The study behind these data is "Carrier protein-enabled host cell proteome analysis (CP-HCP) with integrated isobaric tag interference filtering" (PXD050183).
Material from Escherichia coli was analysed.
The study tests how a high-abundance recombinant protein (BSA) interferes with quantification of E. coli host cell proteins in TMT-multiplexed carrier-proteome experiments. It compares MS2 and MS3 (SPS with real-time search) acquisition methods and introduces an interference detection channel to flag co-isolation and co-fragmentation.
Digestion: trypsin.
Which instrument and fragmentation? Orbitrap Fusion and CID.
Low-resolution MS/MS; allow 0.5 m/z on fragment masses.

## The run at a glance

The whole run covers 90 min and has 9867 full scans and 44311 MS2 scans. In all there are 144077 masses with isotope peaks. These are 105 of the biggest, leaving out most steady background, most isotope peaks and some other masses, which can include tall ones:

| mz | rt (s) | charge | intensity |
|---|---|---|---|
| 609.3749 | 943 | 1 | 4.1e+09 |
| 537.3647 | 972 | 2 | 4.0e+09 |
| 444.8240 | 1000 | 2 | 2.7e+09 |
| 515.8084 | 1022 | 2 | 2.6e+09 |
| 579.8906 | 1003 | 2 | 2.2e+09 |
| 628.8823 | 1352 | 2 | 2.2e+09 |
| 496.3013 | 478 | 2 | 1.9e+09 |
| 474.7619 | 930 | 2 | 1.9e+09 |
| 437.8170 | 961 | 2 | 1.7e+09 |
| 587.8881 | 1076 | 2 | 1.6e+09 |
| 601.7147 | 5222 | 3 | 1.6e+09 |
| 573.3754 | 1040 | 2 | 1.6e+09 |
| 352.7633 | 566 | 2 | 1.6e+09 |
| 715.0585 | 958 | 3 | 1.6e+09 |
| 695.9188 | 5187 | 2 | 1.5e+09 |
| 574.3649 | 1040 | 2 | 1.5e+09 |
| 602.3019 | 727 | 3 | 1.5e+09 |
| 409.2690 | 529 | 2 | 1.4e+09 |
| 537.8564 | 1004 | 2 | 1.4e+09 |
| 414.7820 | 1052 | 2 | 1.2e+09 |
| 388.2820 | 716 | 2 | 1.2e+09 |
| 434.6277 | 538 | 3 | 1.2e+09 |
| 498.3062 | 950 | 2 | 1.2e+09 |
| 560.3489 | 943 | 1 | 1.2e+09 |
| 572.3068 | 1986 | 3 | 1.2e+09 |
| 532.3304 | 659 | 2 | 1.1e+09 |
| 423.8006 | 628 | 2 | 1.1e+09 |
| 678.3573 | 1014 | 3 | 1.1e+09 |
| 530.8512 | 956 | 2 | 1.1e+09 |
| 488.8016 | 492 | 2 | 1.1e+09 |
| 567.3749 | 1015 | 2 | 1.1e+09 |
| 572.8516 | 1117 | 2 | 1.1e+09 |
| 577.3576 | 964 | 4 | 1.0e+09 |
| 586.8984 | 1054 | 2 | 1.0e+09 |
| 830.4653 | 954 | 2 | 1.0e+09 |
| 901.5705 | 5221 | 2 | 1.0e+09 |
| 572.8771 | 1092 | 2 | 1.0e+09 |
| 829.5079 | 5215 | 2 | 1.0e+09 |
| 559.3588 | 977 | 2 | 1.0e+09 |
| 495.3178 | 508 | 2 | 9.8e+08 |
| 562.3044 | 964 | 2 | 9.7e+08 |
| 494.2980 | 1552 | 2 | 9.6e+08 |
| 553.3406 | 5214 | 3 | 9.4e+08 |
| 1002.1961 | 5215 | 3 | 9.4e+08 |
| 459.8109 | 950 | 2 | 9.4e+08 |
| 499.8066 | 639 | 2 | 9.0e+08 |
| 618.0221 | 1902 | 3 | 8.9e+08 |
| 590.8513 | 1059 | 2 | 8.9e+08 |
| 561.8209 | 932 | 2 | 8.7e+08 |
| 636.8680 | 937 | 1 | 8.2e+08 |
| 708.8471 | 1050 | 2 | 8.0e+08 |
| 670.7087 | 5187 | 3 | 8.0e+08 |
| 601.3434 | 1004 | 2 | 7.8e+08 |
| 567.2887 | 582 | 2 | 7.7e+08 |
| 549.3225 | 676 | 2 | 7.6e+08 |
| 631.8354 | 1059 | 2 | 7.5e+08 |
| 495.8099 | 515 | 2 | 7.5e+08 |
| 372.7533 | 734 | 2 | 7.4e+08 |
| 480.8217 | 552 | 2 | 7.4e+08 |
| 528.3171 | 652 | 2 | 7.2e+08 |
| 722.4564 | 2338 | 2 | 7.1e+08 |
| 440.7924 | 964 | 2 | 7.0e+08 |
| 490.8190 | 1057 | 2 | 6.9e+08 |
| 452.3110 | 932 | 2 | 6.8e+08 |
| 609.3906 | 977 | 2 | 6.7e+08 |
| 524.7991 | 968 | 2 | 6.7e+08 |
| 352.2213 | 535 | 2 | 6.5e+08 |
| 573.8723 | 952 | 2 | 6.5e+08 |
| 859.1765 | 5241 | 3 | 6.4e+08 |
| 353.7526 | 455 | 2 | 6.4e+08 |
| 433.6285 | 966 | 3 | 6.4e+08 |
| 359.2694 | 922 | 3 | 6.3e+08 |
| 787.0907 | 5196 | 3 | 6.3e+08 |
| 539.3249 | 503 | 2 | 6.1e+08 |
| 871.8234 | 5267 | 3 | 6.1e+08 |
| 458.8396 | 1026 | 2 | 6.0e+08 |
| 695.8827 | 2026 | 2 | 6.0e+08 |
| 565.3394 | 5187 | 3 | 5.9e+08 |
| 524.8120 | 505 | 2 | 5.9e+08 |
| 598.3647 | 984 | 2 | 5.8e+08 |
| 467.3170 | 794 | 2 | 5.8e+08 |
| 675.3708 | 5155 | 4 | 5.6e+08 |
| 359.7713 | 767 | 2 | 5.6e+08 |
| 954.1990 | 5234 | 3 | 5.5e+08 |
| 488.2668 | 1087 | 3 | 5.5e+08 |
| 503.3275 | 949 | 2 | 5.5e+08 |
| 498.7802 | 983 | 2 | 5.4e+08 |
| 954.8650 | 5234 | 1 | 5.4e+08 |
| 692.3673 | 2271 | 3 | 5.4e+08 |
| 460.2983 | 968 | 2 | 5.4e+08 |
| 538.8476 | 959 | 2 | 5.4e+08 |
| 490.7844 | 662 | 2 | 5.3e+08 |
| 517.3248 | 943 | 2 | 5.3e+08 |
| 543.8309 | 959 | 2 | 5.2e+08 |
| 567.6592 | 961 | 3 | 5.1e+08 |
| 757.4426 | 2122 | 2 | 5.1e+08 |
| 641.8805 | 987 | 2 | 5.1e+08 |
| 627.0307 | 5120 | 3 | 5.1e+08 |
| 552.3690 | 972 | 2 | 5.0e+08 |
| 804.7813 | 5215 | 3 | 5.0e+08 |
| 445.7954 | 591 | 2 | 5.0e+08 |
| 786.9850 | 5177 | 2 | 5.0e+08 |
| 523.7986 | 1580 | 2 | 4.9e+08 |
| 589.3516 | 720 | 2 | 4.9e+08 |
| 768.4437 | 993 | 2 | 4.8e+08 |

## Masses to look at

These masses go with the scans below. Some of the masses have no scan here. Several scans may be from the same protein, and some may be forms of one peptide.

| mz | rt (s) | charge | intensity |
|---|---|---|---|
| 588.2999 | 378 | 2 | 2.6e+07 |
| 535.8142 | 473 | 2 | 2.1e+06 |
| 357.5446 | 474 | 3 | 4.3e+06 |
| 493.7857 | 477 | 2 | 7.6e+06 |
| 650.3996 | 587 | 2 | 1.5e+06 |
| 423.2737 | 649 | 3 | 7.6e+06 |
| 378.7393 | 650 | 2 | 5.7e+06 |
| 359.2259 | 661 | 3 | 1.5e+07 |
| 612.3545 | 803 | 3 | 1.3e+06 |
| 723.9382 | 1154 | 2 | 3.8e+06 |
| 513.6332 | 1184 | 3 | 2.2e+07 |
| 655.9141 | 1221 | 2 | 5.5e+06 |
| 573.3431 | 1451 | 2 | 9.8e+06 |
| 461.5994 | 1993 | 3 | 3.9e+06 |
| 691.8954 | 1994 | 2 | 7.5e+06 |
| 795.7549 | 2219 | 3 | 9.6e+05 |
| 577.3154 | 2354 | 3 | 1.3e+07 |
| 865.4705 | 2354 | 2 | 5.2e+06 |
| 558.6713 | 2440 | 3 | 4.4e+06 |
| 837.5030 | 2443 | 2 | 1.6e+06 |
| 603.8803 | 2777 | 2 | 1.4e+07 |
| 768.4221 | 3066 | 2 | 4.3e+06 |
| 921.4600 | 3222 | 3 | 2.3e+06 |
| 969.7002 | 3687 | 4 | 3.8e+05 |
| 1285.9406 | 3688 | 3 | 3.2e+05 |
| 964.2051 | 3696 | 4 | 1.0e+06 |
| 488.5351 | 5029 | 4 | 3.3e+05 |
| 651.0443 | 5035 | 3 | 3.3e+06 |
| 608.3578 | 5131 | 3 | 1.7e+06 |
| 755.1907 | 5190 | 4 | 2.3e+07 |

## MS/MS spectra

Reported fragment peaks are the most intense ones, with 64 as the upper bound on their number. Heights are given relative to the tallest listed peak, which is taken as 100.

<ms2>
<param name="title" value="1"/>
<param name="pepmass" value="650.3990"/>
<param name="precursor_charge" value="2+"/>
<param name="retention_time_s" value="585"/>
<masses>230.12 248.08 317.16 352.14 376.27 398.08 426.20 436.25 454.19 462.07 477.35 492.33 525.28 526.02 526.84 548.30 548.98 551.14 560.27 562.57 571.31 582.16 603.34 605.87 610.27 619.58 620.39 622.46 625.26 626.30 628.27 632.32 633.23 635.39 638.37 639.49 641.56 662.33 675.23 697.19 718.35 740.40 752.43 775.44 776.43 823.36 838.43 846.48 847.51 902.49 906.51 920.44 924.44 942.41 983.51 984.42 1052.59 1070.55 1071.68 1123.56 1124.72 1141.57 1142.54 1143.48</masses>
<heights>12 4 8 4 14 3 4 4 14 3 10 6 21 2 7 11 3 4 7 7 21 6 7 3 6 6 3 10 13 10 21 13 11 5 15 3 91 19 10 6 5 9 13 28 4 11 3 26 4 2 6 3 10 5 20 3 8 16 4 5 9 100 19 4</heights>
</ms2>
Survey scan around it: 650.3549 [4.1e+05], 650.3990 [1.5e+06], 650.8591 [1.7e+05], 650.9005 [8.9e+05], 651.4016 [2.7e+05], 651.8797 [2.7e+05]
Identified fragments:
- 376.27: y1
- 477.35: y2
- 548.30: y3
- 662.33: y4
- 775.44: y5
- 846.48: y6
- 983.51: y7
- 492.33: y7++
- 317.16: b1
- 454.19: b2
- 525.28: b3
- 638.37: b4
- 752.43: b5
- 823.36: b6
- 924.44: b7
- 436.25: b2-H2O
- 906.51: b7-H2O
- 426.20: a2
- 641.56: parent-H2O++
- 639.49: b4 13C
- 776.43: y5 13C
- 847.51: y6 13C
- 984.42: y7 13C
Peptide candidates:
- [TMT6plex]-SHALNATK[TMT6plex] - 0.99
Source protein: Large ribosomal subunit protein bL28 (rpmB, P0A7M4)

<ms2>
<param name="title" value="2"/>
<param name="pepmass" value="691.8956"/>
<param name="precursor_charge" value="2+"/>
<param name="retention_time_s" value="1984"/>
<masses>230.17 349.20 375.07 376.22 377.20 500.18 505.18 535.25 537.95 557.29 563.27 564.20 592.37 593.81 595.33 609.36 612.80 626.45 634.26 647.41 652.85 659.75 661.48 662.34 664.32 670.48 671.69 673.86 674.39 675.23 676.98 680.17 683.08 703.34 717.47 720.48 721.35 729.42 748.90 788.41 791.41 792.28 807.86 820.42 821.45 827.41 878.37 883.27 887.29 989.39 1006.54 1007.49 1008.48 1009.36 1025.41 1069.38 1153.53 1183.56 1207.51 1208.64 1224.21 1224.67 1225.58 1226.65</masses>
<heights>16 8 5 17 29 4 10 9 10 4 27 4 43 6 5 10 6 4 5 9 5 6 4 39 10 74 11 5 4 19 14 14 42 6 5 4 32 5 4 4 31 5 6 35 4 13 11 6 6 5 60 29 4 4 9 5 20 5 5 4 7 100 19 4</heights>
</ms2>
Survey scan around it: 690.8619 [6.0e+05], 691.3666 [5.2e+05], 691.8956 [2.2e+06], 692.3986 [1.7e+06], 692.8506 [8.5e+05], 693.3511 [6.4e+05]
Identified fragments:
- 376.22: y1
- 505.18: y2
- 592.37: y3
- 721.35: y4
- 820.42: y5
- 1006.54: y6
- 377.20: b1
- 563.27: b2
- 662.34: b3
- 791.41: b4
- 878.37: b5
- 1007.49: b6
- 703.34: y4-H2O
- 349.20: a1
- 535.25: a2
- 634.26: a3
- 683.08: parent-H2O++
- 564.20: b2 13C
- 792.28: b4 13C
- 821.45: y5 13C
- 1008.48: b6 13C
Peptide candidates:
- [TMT6plex]-FWVESEK[TMT6plex] - 0.99
Source protein: Large ribosomal subunit protein bL28 (rpmB, P0A7M4)

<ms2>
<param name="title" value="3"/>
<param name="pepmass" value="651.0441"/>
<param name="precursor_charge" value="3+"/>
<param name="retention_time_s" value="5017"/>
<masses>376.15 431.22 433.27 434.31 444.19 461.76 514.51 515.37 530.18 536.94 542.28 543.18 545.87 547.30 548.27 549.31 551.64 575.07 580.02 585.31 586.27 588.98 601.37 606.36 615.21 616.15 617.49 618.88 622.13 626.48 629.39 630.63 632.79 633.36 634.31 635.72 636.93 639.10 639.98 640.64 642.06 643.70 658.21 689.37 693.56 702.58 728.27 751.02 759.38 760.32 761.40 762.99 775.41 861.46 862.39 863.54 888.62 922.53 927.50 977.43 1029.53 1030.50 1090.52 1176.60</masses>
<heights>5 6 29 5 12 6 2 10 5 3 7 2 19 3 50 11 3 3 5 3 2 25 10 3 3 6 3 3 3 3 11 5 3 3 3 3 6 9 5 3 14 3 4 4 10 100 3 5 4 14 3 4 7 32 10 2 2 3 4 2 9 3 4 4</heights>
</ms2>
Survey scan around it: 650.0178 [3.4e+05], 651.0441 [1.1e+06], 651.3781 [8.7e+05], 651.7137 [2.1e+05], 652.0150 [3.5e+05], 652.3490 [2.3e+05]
Identified fragments:
- 376.15: y1
- 433.27: y2
- 548.27: y3
- 775.41: y5
- 922.53: y6
- 1090.52: y8
- 545.87: y8++
- 542.28: b3
- 689.37: b4
- 760.32: b5
- 861.46: b6
- 1029.53: b8
- 515.37: b8++
- 1176.60: b9
- 588.98: b9++
- 702.58: b11++
- 629.39: y4-H2O
- 693.56: b11-H2O++
- 434.31: y2 13C
- 543.18: b3 13C
- 549.31: y3 13C
- 761.40: b5 13C
- 862.39: b6 13C
- 1030.50: b8 13C
Peptide candidates:
- [TMT6plex]-QAIFATPAFQVDGK[TMT6plex] - 0.99
Source protein: Periplasmic chaperone PpiD (ppiD, P0ADY1)

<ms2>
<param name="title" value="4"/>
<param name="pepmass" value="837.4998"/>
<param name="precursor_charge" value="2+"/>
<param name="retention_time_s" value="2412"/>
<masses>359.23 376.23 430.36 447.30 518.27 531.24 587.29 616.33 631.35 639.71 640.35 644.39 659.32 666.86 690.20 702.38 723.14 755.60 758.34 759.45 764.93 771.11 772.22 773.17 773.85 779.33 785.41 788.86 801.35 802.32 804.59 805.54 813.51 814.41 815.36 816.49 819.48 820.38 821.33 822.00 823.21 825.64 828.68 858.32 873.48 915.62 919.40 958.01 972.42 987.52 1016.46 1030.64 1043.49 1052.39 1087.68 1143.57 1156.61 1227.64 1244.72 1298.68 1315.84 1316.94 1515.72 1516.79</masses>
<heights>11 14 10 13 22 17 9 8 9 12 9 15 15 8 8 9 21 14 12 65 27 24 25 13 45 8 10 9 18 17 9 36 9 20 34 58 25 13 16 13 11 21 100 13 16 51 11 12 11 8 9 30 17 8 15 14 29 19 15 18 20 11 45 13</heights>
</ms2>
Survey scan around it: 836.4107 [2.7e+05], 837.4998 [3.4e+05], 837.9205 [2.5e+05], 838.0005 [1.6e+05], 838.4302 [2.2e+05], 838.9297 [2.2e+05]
Identified fragments:
- 376.23: y1
- 447.30: y2
- 518.27: y3
- 631.35: y4
- 702.38: y5
- 816.49: y6
- 915.62: y7
- 1030.64: y8
- 1143.57: y9
- 1244.72: y10
- 1315.84: y11
- 359.23: b1
- 430.36: b2
- 531.24: b3
- 644.39: b4
- 759.45: b5
- 858.32: b6
- 972.42: b7
- 1043.49: b8
- 1156.61: b9
- 1227.64: b10
- 1298.68: b11
- 616.33: a4
- 828.68: parent-H2O++
- 1316.94: y11 13C
Peptide candidates:
- [TMT6plex]-EATIDVNALAAK[TMT6plex] - 0.99
Source protein: Periplasmic chaperone PpiD (ppiD, P0ADY1)

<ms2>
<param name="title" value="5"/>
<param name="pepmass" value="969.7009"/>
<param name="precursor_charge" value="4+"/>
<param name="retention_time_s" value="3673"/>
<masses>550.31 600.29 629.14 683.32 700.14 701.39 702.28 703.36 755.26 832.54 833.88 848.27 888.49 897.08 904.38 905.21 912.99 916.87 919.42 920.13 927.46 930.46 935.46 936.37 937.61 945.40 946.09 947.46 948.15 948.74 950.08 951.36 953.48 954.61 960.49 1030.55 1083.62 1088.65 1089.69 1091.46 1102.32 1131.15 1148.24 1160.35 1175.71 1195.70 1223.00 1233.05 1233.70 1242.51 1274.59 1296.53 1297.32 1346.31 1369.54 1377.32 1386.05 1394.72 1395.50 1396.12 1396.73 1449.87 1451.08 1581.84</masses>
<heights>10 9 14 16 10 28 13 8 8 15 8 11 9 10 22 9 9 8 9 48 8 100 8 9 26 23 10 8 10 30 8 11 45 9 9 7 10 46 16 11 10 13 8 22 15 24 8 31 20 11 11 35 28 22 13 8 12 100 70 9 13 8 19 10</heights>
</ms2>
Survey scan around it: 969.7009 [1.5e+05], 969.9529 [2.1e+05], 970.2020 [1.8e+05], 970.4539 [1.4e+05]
Identified fragments:
- 629.14: y5
- 927.46: y14++
- 1091.46: y17++
- 1160.35: y18++
- 1195.70: y19++
- 1346.31: y22++
- 1394.72: y23++
- 930.46: y23+++
- 600.29: b4
- 701.39: b5
- 832.54: b6
- 960.49: b7
- 1088.65: b8
- 1233.05: b20++
- 683.32: b5-H2O
- 904.38: y7 or b15++
- 1296.53: y21++ or b21++
- 702.28: b5 13C
- 1089.69: b8 13C
Peptide candidates:
- [TMT6plex]-LDAATMQQPVSDADIQSYYDQHQDQFTQPQR plus a sodium ion in place of a proton (+21.982 Da), site not determined - 0.20
- [TMT6plex]-LDAATMQQPVSDADLQSYYDQHQDQFTQPQR with a sodium ion in place of a proton (+21.982 Da); the site is not settled - 0.20
The sequence fits with Ile and with Leu.
Source protein: Periplasmic chaperone PpiD (ppiD, P0ADY1), if the peptide is right

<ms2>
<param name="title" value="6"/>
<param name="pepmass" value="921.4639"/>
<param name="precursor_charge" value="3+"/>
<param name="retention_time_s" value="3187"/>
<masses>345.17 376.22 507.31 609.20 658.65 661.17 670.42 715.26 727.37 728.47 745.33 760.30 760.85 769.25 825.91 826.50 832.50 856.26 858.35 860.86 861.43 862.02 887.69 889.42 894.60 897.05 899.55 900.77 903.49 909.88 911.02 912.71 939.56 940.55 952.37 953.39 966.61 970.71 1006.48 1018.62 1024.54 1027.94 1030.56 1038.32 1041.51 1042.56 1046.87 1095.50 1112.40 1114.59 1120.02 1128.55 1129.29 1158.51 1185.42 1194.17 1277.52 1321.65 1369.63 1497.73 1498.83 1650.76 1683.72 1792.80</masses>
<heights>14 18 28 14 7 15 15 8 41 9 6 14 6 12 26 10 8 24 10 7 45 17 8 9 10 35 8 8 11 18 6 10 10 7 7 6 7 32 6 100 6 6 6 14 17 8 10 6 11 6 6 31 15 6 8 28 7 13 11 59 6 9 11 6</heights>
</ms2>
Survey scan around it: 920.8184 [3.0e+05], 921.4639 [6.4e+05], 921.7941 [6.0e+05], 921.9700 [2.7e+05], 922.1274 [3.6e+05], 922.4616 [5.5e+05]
Identified fragments:
- 376.22: y1
- 507.31: y2
- 670.42: y3
- 727.37: y4
- 970.71: y6
- 1041.51: y7
- 1112.40: y8
- 745.33: b4
- 1030.56: b7
- 1158.51: b8
- 1321.65: b9
- 769.25: b11++
- 1650.76: b12
- 825.91: b12++
- 861.43: b13++
- 1792.80: b14
- 897.05: b14++
- 1018.62: b16++
- 1046.87: b17++
- 1128.55: b18++
- 1194.17: b19++
- 952.37: y6-H2O
- 1024.54: y7-NH3
- 1095.50: y8-NH3
- 760.30: b11-H2O++
- 728.47: y4 13C
- 1042.56: y7 13C
Peptide candidates:
- [TMT6plex]-MQQQLGDQYSELAANEGYMK[TMT6plex] - 0.99
Source protein: Periplasmic chaperone PpiD (ppiD, P0ADY1)

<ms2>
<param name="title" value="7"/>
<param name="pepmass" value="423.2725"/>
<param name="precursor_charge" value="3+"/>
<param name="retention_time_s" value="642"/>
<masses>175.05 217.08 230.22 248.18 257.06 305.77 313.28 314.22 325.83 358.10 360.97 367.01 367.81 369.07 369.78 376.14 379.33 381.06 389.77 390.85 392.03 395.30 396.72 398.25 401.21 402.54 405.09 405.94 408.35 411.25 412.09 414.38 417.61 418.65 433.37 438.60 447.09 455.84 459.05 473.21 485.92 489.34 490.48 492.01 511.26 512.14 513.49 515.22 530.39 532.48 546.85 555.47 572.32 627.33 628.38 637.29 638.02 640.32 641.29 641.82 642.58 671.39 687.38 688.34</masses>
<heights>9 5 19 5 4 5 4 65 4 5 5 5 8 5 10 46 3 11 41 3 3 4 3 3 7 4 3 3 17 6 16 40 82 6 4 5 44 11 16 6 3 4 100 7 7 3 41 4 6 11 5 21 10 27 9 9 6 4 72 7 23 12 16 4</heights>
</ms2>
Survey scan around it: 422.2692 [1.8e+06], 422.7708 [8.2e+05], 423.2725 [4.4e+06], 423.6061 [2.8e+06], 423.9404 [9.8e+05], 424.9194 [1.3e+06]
Identified fragments:
- 376.14: y1
- 490.48: y2
- 627.33: y3
- 314.22: y3++
- 414.38: b2
- 513.49: b3
- 641.29: b4
- 389.77: b5++
- 447.09: b6++
- 417.61: parent-H2O+++
- 628.38: y3 13C
Peptide candidates:
- [TMT6plex]-ALVQHNK[TMT6plex] - 0.90
Source protein: Periplasmic chaperone PpiD (ppiD, P0ADY1)

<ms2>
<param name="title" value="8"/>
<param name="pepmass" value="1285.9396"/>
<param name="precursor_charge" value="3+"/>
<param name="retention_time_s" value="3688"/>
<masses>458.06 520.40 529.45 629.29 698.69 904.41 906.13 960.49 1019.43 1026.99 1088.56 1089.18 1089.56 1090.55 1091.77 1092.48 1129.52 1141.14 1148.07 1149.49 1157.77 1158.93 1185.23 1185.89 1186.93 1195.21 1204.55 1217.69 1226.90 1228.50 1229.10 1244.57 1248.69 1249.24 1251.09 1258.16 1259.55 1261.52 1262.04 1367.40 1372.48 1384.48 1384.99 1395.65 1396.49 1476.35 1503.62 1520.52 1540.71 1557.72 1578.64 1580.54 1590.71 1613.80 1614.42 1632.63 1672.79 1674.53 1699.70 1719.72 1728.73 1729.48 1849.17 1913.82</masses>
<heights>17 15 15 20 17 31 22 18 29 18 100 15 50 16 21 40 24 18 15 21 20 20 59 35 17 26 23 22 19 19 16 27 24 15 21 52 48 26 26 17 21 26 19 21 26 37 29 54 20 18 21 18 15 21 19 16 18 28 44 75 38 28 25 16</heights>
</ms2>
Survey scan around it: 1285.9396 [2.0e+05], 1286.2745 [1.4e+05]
Identified fragments:
- 629.29: y5
- 904.41: y7
- 1019.43: y8
- 1092.48: y17++
- 1149.49: y18++
- 1185.23: y19++
- 1384.48: y23++
- 1699.70: y29++
- 960.49: b7
- 1088.56: b8
- 1557.72: b13
- 1672.79: b14
- 1913.82: b16
- 1476.35: b24++
- 1613.80: b26++
- 1728.73: b28++
- 1395.65: y11-H2O
- 1396.49: y11-NH3
- 1719.72: b28-H2O++ or b28-NH3++
Peptide candidates:
- [TMT6plex]-LDAATMQQPVSDADIQSYYDQHQ[Deamidated]DQFTQPQR at M+1 - 0.40
- [TMT6plex]-LDAATMQQPVSDADIQSYYDQ[Deamidated]HQDQFTQPQR at M+1 - 0.40
- [TMT6plex]-LDAATMQQPVSDADIQ[Deamidated]SYYDQHQDQFTQPQR at M+1 - 0.10
Source protein: Periplasmic chaperone PpiD (ppiD, P0ADY1)

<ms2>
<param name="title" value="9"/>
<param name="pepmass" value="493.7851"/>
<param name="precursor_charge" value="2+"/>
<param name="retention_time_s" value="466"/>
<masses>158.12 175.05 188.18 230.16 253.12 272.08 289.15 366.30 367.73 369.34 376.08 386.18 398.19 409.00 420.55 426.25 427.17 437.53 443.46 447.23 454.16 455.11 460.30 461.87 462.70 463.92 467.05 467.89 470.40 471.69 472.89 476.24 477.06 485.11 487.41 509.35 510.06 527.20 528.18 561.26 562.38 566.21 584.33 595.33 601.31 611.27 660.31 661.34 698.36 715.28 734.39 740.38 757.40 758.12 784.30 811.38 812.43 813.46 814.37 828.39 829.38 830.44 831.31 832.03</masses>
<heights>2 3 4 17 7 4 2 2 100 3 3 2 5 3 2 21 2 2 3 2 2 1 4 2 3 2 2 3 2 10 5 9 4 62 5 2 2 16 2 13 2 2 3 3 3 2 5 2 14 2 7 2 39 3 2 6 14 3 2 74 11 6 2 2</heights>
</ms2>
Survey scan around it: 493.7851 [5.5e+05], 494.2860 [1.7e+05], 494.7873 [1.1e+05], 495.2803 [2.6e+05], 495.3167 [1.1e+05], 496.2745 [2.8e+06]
Identified fragments:
- 175.05: y1
- 289.15: y2
- 460.30: y4
- 561.26: y5
- 660.31: y6
- 426.25: b2
- 527.20: b3
- 584.33: b4
- 698.36: b5
- 812.43: b6
- 158.12: y1-NH3
- 386.18: y3-NH3
- 398.19: a2
- 485.11: parent-H2O++
- 427.17: b2 13C
- 528.18: b3 13C
- 562.38: y5 13C
- 661.34: y6 13C
- 813.46: b6 13C
Peptide candidates:
- [TMT6plex]-PVTGNNR - 0.99
Source protein: Large ribosomal subunit protein bL28 (rpmB, P0A7M4)

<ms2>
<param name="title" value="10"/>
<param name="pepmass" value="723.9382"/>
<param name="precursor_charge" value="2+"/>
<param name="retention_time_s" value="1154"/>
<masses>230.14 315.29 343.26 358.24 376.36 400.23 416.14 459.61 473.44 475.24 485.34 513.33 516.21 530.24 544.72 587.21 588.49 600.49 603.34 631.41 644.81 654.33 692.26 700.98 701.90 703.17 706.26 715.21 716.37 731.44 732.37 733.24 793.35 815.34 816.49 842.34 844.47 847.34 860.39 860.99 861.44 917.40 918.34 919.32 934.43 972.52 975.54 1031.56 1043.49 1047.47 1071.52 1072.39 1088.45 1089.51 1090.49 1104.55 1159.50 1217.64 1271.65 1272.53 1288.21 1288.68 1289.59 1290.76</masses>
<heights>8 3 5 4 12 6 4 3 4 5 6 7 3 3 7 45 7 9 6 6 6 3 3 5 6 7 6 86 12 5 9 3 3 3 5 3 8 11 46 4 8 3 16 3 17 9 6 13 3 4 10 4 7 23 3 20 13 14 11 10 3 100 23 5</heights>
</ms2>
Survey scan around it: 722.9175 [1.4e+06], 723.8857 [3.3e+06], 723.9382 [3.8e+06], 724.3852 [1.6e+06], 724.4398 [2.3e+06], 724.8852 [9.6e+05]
Identified fragments:
- 376.36: y1
- 475.24: y2
- 603.34: y3
- 732.37: y4
- 847.34: y5
- 934.43: y6
- 1047.47: y7
- 1104.55: y8
- 343.26: b1
- 400.23: b2
- 513.33: b3
- 600.49: b4
- 844.47: b6
- 972.52: b7
- 1071.52: b8
- 917.40: y6-NH3
- 315.29: a1
- 485.34: a3
- 816.49: a6
- 1043.49: a8
- 715.21: parent-H2O++
- 733.24: y4 13C
- 1072.39: b8 13C
Peptide candidates:
- [TMT6plex]-LGISDEQVK[TMT6plex] - 0.99
Source protein: Periplasmic chaperone PpiD (ppiD, P0ADY1)

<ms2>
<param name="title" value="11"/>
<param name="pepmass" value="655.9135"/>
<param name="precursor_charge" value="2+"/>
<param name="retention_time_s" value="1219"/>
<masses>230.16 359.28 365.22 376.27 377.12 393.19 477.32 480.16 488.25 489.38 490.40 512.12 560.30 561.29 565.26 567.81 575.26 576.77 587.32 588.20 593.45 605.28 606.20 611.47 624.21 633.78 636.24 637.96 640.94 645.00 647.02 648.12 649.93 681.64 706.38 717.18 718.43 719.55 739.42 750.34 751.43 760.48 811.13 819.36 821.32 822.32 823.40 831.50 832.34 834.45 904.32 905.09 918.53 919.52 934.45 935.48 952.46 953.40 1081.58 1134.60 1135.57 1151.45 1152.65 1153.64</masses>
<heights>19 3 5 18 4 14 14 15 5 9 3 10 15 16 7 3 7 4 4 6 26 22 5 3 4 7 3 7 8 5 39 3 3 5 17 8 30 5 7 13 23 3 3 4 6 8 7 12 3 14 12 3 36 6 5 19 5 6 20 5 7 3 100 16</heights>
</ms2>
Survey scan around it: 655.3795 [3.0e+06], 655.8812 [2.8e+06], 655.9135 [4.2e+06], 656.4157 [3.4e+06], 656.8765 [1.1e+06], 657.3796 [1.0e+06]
Identified fragments:
- 376.27: y1
- 477.32: y2
- 605.28: y3
- 718.43: y4
- 831.50: y5
- 918.53: y6
- 393.19: b1
- 480.16: b2
- 593.45: b3
- 706.38: b4
- 834.45: b5
- 935.48: b6
- 359.28: y1-NH3
- 587.32: y3-H2O
- 575.26: b3-H2O
- 365.22: a1
- 565.26: a3
- 647.02: parent-H2O++
- 377.12: y1 13C
- 606.20: y3 13C
- 719.55: y4 13C
- 832.34: y5 13C
- 919.52: y6 13C
Peptide candidates:
- [TMT6plex]-YSIIQTK[TMT6plex] - 0.99
Source protein: Periplasmic chaperone PpiD (ppiD, P0ADY1)

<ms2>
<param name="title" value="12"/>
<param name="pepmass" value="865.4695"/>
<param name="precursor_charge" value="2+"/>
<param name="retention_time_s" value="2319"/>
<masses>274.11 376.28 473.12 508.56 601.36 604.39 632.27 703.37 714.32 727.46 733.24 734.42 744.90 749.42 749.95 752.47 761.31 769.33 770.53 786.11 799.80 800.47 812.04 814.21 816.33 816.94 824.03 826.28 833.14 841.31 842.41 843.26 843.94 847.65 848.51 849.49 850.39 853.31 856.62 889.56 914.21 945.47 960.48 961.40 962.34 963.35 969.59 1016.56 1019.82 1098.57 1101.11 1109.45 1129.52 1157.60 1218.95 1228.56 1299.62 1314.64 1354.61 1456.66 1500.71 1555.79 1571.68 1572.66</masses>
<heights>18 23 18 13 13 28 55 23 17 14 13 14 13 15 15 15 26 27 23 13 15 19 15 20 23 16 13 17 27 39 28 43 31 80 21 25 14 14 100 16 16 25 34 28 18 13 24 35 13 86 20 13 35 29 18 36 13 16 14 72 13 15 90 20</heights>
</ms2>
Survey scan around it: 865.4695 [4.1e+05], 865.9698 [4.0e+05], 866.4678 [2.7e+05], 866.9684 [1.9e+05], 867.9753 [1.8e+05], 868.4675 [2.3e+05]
Identified fragments:
- 601.36: y5
- 714.32: y6
- 969.59: y9
- 1098.57: y10
- 1314.64: y12
- 632.27: b4
- 761.31: b5
- 945.47: b7
- 1016.56: b8
- 1129.52: b9
- 1228.56: b10
- 1299.62: b11
- 1555.79: b13
- 733.24: a5
- 856.62: parent-H2O++
Peptide candidates:
- [TMT6plex]-GETDELAALVAQQR - 0.99
Source protein: Periplasmic chaperone PpiD (ppiD, P0ADY1)

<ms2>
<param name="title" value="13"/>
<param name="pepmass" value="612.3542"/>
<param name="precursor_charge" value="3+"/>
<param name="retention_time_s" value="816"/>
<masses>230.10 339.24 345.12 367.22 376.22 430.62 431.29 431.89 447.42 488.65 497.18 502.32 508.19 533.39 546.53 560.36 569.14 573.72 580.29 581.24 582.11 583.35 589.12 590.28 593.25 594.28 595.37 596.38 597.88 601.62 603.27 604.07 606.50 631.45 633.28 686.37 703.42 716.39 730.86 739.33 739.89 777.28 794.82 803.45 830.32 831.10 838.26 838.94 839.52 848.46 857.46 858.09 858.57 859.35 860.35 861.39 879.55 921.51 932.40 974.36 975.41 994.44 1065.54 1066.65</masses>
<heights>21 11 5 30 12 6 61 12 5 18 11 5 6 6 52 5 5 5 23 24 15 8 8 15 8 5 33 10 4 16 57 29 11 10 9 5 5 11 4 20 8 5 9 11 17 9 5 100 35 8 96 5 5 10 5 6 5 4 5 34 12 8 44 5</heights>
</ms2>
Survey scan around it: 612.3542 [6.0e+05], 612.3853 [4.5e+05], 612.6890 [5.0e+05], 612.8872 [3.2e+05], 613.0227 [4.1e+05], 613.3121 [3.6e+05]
Identified fragments:
- 376.22: y1
- 367.22: y2++
- 861.39: y3
- 431.29: y3++
- 739.33: y9++
- 502.32: b3
- 633.28: b4
- 859.35: b6
- 974.36: b7
- 606.50: parent-H2O+++
- 860.35: b6 13C
- 975.41: b7 13C
Peptide candidates:
- [TMT6plex]-QGSMPEDQK[TMT6plex]K[TMT6plex] - 0.99
Source protein: Periplasmic chaperone PpiD (ppiD, P0ADY1)

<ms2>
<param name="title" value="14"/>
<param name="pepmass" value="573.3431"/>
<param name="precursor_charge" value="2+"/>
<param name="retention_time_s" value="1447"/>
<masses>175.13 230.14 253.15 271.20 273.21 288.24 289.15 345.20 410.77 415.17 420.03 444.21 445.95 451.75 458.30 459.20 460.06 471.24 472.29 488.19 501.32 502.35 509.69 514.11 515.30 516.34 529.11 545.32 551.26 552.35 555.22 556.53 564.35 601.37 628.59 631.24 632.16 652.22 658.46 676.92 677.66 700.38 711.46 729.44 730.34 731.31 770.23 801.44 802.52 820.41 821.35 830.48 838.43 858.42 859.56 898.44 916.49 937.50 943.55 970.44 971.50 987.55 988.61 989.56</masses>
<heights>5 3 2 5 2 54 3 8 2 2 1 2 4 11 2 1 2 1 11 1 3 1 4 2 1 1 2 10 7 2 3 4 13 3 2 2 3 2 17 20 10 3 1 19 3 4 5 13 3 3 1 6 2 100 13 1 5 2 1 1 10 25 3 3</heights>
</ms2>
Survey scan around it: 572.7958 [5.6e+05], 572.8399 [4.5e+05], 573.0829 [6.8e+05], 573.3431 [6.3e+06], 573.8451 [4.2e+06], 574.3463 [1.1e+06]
Identified fragments:
- 175.13: y1
- 288.24: y2
- 601.37: y5
- 700.38: y6
- 801.44: y7
- 345.20: b1
- 545.32: b3
- 658.46: b4
- 729.44: b5
- 858.42: b6
- 971.50: b7
- 271.20: y2-NH3
- 830.48: a6
- 564.35: parent-H2O++
- 730.34: b5 13C
- 802.52: y7 13C
- 859.56: b6 13C
Peptide candidates:
- [TMT6plex]-DTVLAELR - 0.95
Source protein: Large ribosomal subunit protein bL28 (rpmB, P0A7M4)

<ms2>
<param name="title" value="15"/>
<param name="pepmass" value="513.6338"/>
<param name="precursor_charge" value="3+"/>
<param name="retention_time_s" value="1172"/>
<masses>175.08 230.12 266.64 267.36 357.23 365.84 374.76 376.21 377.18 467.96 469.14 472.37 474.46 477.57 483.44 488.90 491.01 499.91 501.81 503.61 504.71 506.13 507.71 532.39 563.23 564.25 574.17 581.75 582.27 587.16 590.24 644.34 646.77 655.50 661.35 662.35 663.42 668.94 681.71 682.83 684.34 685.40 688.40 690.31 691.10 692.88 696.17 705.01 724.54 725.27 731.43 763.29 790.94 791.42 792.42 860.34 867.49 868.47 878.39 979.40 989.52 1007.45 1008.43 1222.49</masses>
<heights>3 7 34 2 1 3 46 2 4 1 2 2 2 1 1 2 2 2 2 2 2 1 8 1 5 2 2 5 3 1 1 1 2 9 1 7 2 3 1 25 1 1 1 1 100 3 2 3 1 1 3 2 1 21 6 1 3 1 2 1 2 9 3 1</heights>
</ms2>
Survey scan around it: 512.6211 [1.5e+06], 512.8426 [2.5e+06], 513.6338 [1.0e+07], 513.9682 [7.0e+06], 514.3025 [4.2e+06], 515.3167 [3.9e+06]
Compared with scan 2, this peptide measures about 156.10 Da heavier. Recurring here: scan 2's b1, b2, b3, b4, b5 and b6.
Identified fragments:
- 175.08: y1
- 266.64: y2++
- 374.76: y4++
- 488.90: y6++
- 581.75: y7++
- 377.18: b1
- 563.23: b2
- 662.35: b3
- 791.42: b4
- 878.39: b5
- 1007.45: b6
- 682.83: b7++
- 731.43: y4-NH3
- 365.84: y4-H2O++
- 507.71: parent-H2O+++
- 564.25: b2 13C
- 663.42: b3 13C
- 792.42: b4 13C
- 1008.43: b6 13C
Peptide candidates:
- [TMT6plex]-FWVESEK[TMT6plex]R - 0.99
Source protein: Large ribosomal subunit protein bL28 (rpmB, P0A7M4)

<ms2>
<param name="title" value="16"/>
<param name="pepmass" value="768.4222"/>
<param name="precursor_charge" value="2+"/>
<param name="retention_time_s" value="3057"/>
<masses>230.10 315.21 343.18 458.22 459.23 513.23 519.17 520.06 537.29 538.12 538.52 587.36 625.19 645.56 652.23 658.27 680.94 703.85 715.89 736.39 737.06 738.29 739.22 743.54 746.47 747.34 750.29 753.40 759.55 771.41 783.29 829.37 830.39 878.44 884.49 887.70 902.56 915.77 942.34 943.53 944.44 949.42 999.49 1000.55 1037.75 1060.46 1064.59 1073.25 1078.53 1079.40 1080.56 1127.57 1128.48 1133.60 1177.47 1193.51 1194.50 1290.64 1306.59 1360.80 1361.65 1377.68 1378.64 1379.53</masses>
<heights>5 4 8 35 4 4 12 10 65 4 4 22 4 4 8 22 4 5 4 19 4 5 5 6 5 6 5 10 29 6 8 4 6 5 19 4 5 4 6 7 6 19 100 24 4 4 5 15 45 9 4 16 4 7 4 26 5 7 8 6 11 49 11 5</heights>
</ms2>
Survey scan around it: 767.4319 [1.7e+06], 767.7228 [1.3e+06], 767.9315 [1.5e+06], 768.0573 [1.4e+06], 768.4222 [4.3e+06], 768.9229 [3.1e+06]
Identified fragments:
- 537.29: y4
- 652.23: y5
- 878.44: y7
- 949.42: y8
- 1078.53: y9
- 1193.51: y10
- 343.18: b1
- 458.22: b2
- 587.36: b3
- 658.27: b4
- 771.41: b5
- 884.49: b6
- 999.49: b7
- 1127.57: b8
- 1290.64: b9
- 1361.65: b10
- 519.17: y4-H2O
- 747.34: y6-H2O
- 1060.46: y9-H2O
- 753.40: b5-H2O
- 315.21: a1
- 759.55: parent-H2O++
- 459.23: b2 13C
- 538.12: y4 13C
- 1000.55: b7 13C
- 1079.40: y9 13C
- 1128.48: b8 13C
- 1194.50: y10 13C
Peptide candidates:
- [TMT6plex]-IDEALLDQYAR - 0.99
Source protein: Periplasmic chaperone PpiD (ppiD, P0ADY1)

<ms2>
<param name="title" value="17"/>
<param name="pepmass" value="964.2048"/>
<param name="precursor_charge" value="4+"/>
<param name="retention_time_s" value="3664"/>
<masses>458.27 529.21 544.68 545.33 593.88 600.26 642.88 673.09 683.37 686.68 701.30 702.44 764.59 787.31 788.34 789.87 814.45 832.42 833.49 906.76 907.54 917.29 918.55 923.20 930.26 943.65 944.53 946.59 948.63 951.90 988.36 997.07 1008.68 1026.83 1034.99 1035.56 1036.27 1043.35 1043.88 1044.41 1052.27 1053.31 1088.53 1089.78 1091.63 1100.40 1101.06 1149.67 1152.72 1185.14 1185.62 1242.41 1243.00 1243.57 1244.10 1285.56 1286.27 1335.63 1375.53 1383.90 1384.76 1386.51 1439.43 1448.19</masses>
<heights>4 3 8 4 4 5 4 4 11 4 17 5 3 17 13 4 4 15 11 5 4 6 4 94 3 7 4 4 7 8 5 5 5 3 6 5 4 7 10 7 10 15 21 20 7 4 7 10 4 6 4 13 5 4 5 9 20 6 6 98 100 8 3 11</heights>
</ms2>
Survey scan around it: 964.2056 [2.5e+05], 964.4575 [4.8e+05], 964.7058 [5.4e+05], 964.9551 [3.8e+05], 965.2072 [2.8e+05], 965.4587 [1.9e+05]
Identified fragments:
- 1034.99: y16++
- 1091.63: y17++
- 1242.41: y20++
- 1383.90: y23++
- 923.20: y23+++
- 458.27: b2
- 529.21: b3
- 600.26: b4
- 701.30: b5
- 832.42: b6
- 1088.53: b8
- 1185.62: b9
- 683.37: b5-H2O
- 814.45: b6-H2O
- 1285.56: y21++ or b21++
- 702.44: b5 13C
Peptide candidates:
- [TMT6plex]-LDAATMQQPVSDADIQSYYDQHQDQFTQPQR - 0.45
- [TMT6plex]-LDAATMQQPVSDADLQSYYDQHQDQFTQPQR - 0.45
The sequence fits with Ile and with Leu.
Source protein: Periplasmic chaperone PpiD (ppiD, P0ADY1)

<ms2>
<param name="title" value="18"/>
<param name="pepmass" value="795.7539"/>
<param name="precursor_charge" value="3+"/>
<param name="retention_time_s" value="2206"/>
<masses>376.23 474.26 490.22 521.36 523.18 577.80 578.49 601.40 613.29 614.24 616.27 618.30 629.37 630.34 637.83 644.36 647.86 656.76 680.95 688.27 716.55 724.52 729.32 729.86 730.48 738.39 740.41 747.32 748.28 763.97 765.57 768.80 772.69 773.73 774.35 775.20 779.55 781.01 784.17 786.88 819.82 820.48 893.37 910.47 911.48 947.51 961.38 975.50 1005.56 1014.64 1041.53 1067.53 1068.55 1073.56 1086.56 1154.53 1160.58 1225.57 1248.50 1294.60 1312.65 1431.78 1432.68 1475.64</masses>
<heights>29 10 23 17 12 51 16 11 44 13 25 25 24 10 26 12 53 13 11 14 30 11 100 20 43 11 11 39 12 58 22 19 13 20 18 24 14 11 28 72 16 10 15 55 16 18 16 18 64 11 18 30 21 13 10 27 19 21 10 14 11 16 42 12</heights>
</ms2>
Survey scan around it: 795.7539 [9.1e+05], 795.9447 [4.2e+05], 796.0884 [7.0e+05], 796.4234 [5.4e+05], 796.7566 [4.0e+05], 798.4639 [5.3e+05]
Identified fragments:
- 376.23: y1
- 490.22: y2
- 618.30: y3
- 747.32: y4
- 910.47: y5
- 1073.56: y6
- 1160.58: y7
- 616.27: y8++
- 1014.64: y15++
- 1041.53: b7
- 1154.53: b8
- 577.80: b8++
- 1225.57: b9
- 613.29: b9++
- 1312.65: b10
- 656.76: b10++
- 1475.64: b11
- 738.39: b11++
- 819.82: b12++
- 1005.56: b15++
- 893.37: y5-NH3
- 1294.60: b10-H2O
- 647.86: b10-H2O++
- 729.32: b11-H2O++ or y4-H2O
- 748.28: y4 13C
- 911.48: y5 13C
Peptide candidates:
- [TMT6plex]-QPVTEQEIASYYEQNK[TMT6plex] - 0.99
Source protein: Periplasmic chaperone PpiD (ppiD, P0ADY1)

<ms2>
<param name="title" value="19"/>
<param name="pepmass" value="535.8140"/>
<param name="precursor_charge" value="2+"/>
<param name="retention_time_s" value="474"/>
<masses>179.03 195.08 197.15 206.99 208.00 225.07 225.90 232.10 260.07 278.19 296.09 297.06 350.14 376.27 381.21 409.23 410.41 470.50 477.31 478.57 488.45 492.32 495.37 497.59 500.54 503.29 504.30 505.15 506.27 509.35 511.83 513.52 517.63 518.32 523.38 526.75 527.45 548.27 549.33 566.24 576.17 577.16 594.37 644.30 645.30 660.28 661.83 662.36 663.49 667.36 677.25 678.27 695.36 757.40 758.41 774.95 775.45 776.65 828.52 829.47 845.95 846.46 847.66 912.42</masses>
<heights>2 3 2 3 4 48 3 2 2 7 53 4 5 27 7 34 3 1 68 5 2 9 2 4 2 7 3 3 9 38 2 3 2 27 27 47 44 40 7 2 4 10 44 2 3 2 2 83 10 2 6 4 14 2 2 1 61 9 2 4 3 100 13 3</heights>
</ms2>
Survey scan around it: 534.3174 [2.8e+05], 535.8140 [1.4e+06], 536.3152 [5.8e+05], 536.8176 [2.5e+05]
Against scan 1, this peptide measures about 229.17 Da lighter. Recurring here: scan 1's y1, y2, y3, y4, y5, y6 and y7++. Moved by the same mass: scan 1's b2 to 225.07, b3 to 296.09, b4 to 409.23, b5 to 523.38, b6 to 594.37.
Identified fragments:
- 376.27: y1
- 477.31: y2
- 548.27: y3
- 662.36: y4
- 775.45: y5
- 846.46: y6
- 492.32: y7++
- 225.07: b2
- 296.09: b3
- 409.23: b4
- 523.38: b5
- 594.37: b6
- 695.36: b7
- 644.30: y4-H2O
- 645.30: y4-NH3
- 828.52: y6-H2O
- 829.47: y6-NH3
- 206.99: b2-H2O
- 278.19: b3-H2O
- 505.15: b5-H2O
- 506.27: b5-NH3
- 577.16: b6-NH3
- 677.25: b7-H2O
- 381.21: a4
- 526.75: parent-H2O++
- 410.41: b4 13C
- 549.33: y3 13C
- 663.49: y4 13C
- 776.65: y5 13C
- 847.66: y6 13C
Peptide candidates:
- SHALNATK[TMT6plex] - 0.99
Source protein: Large ribosomal subunit protein bL28 (rpmB, P0A7M4)

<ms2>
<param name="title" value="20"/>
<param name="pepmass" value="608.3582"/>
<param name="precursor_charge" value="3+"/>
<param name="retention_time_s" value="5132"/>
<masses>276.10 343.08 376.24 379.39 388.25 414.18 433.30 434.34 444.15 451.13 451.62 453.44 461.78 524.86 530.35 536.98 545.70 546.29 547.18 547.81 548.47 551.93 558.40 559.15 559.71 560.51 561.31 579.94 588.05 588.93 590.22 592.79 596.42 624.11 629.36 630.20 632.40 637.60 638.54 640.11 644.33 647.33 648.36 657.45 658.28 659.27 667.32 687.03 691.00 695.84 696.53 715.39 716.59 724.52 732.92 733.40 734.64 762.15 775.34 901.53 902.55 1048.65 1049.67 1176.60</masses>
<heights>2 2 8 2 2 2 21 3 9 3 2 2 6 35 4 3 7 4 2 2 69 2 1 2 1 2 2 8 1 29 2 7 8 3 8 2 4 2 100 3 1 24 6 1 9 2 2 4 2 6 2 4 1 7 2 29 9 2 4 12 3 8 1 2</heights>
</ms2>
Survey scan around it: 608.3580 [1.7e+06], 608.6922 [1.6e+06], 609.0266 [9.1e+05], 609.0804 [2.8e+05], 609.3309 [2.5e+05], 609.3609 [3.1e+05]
Against scan 3, the neutral mass is about 128.06 Da lighter. Recurring here: that scan's y1, y2, y3, y5 and y8++. Shifted by that mass: scan 3's b3 to 414.18 (b2 here), b4 to 561.31 (b3 here), b5 to 632.40 (b4 here), b6 to 733.40 (b5 here), b8 to 901.53 (b7 here).
Identified fragments:
- 376.24: y1
- 433.30: y2
- 548.47: y3
- 647.33: y4
- 775.34: y5
- 461.78: y6++
- 545.70: y8++
- 596.42: y9++
- 414.18: b2
- 561.31: b3
- 632.40: b4
- 733.40: b5
- 901.53: b7
- 1048.65: b8
- 524.86: b8++
- 1176.60: b9
- 588.93: b9++
- 638.54: b10++
- 695.84: b11++
- 724.52: b12++
- 530.35: y3-H2O
- 579.94: b9-H2O++
- 687.03: b11-H2O++
- 434.34: y2 13C
- 648.36: y4 13C
- 902.55: b7 13C
- 1049.67: b8 13C
Peptide candidates:
- [TMT6plex]-AIFATPAFQVDGK[TMT6plex] - 0.99
Source protein: Periplasmic chaperone PpiD (ppiD, P0ADY1)

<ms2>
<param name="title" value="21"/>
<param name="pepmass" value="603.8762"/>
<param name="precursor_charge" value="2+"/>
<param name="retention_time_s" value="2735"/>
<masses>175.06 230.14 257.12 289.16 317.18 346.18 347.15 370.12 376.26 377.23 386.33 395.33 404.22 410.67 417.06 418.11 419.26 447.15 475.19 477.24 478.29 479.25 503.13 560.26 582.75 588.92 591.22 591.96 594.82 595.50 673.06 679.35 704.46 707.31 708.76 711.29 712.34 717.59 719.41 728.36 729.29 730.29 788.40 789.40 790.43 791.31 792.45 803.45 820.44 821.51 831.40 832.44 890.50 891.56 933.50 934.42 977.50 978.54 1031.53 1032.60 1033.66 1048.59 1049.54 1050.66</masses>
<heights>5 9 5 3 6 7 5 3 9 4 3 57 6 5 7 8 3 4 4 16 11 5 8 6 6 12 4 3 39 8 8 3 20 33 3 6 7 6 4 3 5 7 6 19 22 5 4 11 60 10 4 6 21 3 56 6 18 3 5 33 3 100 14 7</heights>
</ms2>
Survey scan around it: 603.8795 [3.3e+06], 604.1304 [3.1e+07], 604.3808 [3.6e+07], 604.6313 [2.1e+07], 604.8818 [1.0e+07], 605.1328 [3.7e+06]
Identified fragments:
- 175.06: y1
- 704.46: y6
- 803.45: y7
- 890.50: y8
- 317.18: b1
- 404.22: b2
- 503.13: b3
- 560.26: b4
- 707.31: b5
- 820.44: b6
- 933.50: b7
- 1032.60: b8
- 257.12: y2-NH3
- 370.12: y3-NH3
- 289.16: a1
- 376.26: a2
- 475.19: a3
- 679.35: a5
- 594.82: parent-H2O++
- 821.51: b6 13C
- 891.56: y8 13C
- 934.42: b7 13C
- 1033.66: b8 13C
Peptide candidates:
- [TMT6plex]-SSVGFLIVR - 0.99
Source protein: Periplasmic chaperone PpiD (ppiD, P0ADY1)

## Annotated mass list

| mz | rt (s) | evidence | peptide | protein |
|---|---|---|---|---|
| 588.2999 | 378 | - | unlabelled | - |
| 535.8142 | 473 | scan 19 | SHALNATK[TMT6plex] | rpmB |
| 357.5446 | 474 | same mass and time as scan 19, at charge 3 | SHALNATK[TMT6plex] | rpmB |
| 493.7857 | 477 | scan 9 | [TMT6plex]-PVTGNNR | rpmB |
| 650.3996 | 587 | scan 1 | [TMT6plex]-SHALNATK[TMT6plex] | rpmB |
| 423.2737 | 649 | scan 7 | [TMT6plex]-ALVQHNK[TMT6plex] | ppiD |
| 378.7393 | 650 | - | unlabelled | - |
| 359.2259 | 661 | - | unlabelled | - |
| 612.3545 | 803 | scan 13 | [TMT6plex]-QGSMPEDQK[TMT6plex]K[TMT6plex] | ppiD |
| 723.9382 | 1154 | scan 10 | [TMT6plex]-LGISDEQVK[TMT6plex] | ppiD |
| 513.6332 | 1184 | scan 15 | [TMT6plex]-FWVESEK[TMT6plex]R | rpmB |
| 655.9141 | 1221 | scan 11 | [TMT6plex]-YSIIQTK[TMT6plex] | ppiD |
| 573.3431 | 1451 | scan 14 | [TMT6plex]-DTVLAELR | rpmB |
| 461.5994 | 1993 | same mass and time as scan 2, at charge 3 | [TMT6plex]-FWVESEK[TMT6plex] | rpmB |
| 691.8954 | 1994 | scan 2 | [TMT6plex]-FWVESEK[TMT6plex] | rpmB |
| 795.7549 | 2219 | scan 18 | [TMT6plex]-QPVTEQEIASYYEQNK[TMT6plex] | ppiD |
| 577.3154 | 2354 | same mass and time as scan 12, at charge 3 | [TMT6plex]-GETDELAALVAQQR | ppiD |
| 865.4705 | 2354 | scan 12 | [TMT6plex]-GETDELAALVAQQR | ppiD |
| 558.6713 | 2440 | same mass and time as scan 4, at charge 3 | [TMT6plex]-EATIDVNALAAK[TMT6plex] | ppiD |
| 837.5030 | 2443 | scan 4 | [TMT6plex]-EATIDVNALAAK[TMT6plex] | ppiD |
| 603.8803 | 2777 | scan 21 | [TMT6plex]-SSVGFLIVR | ppiD |
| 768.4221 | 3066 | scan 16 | [TMT6plex]-IDEALLDQYAR | ppiD |
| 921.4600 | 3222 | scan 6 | [TMT6plex]-MQQQLGDQYSELAANEGYMK[TMT6plex] | ppiD |
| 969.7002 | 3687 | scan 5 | [TMT6plex]-LDAATMQQPVSDADIQSYYDQHQDQFTQPQR with a sodium ion in place of a proton (+21.982 Da) (unlocalised) (only a guess) | ppiD, if the peptide is right |
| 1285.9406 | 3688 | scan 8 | [TMT6plex]-LDAATMQQPVSDADIQSYYDQHQ[Deamidated]DQFTQPQR at M+1 (uncertain) | ppiD |
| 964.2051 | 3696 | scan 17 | [TMT6plex]-LDAATMQQPVSDADIQSYYDQHQDQFTQPQR (I or L uncertain) | ppiD |
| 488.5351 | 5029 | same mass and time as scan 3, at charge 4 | [TMT6plex]-QAIFATPAFQVDGK[TMT6plex] | ppiD |
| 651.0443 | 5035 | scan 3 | [TMT6plex]-QAIFATPAFQVDGK[TMT6plex] | ppiD |
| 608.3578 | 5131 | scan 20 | [TMT6plex]-AIFATPAFQVDGK[TMT6plex] | ppiD |
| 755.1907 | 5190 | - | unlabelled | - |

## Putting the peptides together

- Scans 1, 2, 9, 14, 15 and 19: 5 peptides of Large ribosomal subunit protein bL28 (rpmB, P0A7M4). These scans cover residues 12-26, 38-45 and 65-72 of its 78 residues.
- Scans 3, 4, 6, 7, 8, 10, 11, 12, 13, 16, 17, 18, 20 and 21: 13 peptides of Periplasmic chaperone PpiD (ppiD, P0ADY1). These scans cover residues 66-85, 96-106, 110-132, 178-191, 195-222, 238-268, 271-277, 344-352, 488-494 and 577-586 of its 623 residues. Scan 5 may belong here too.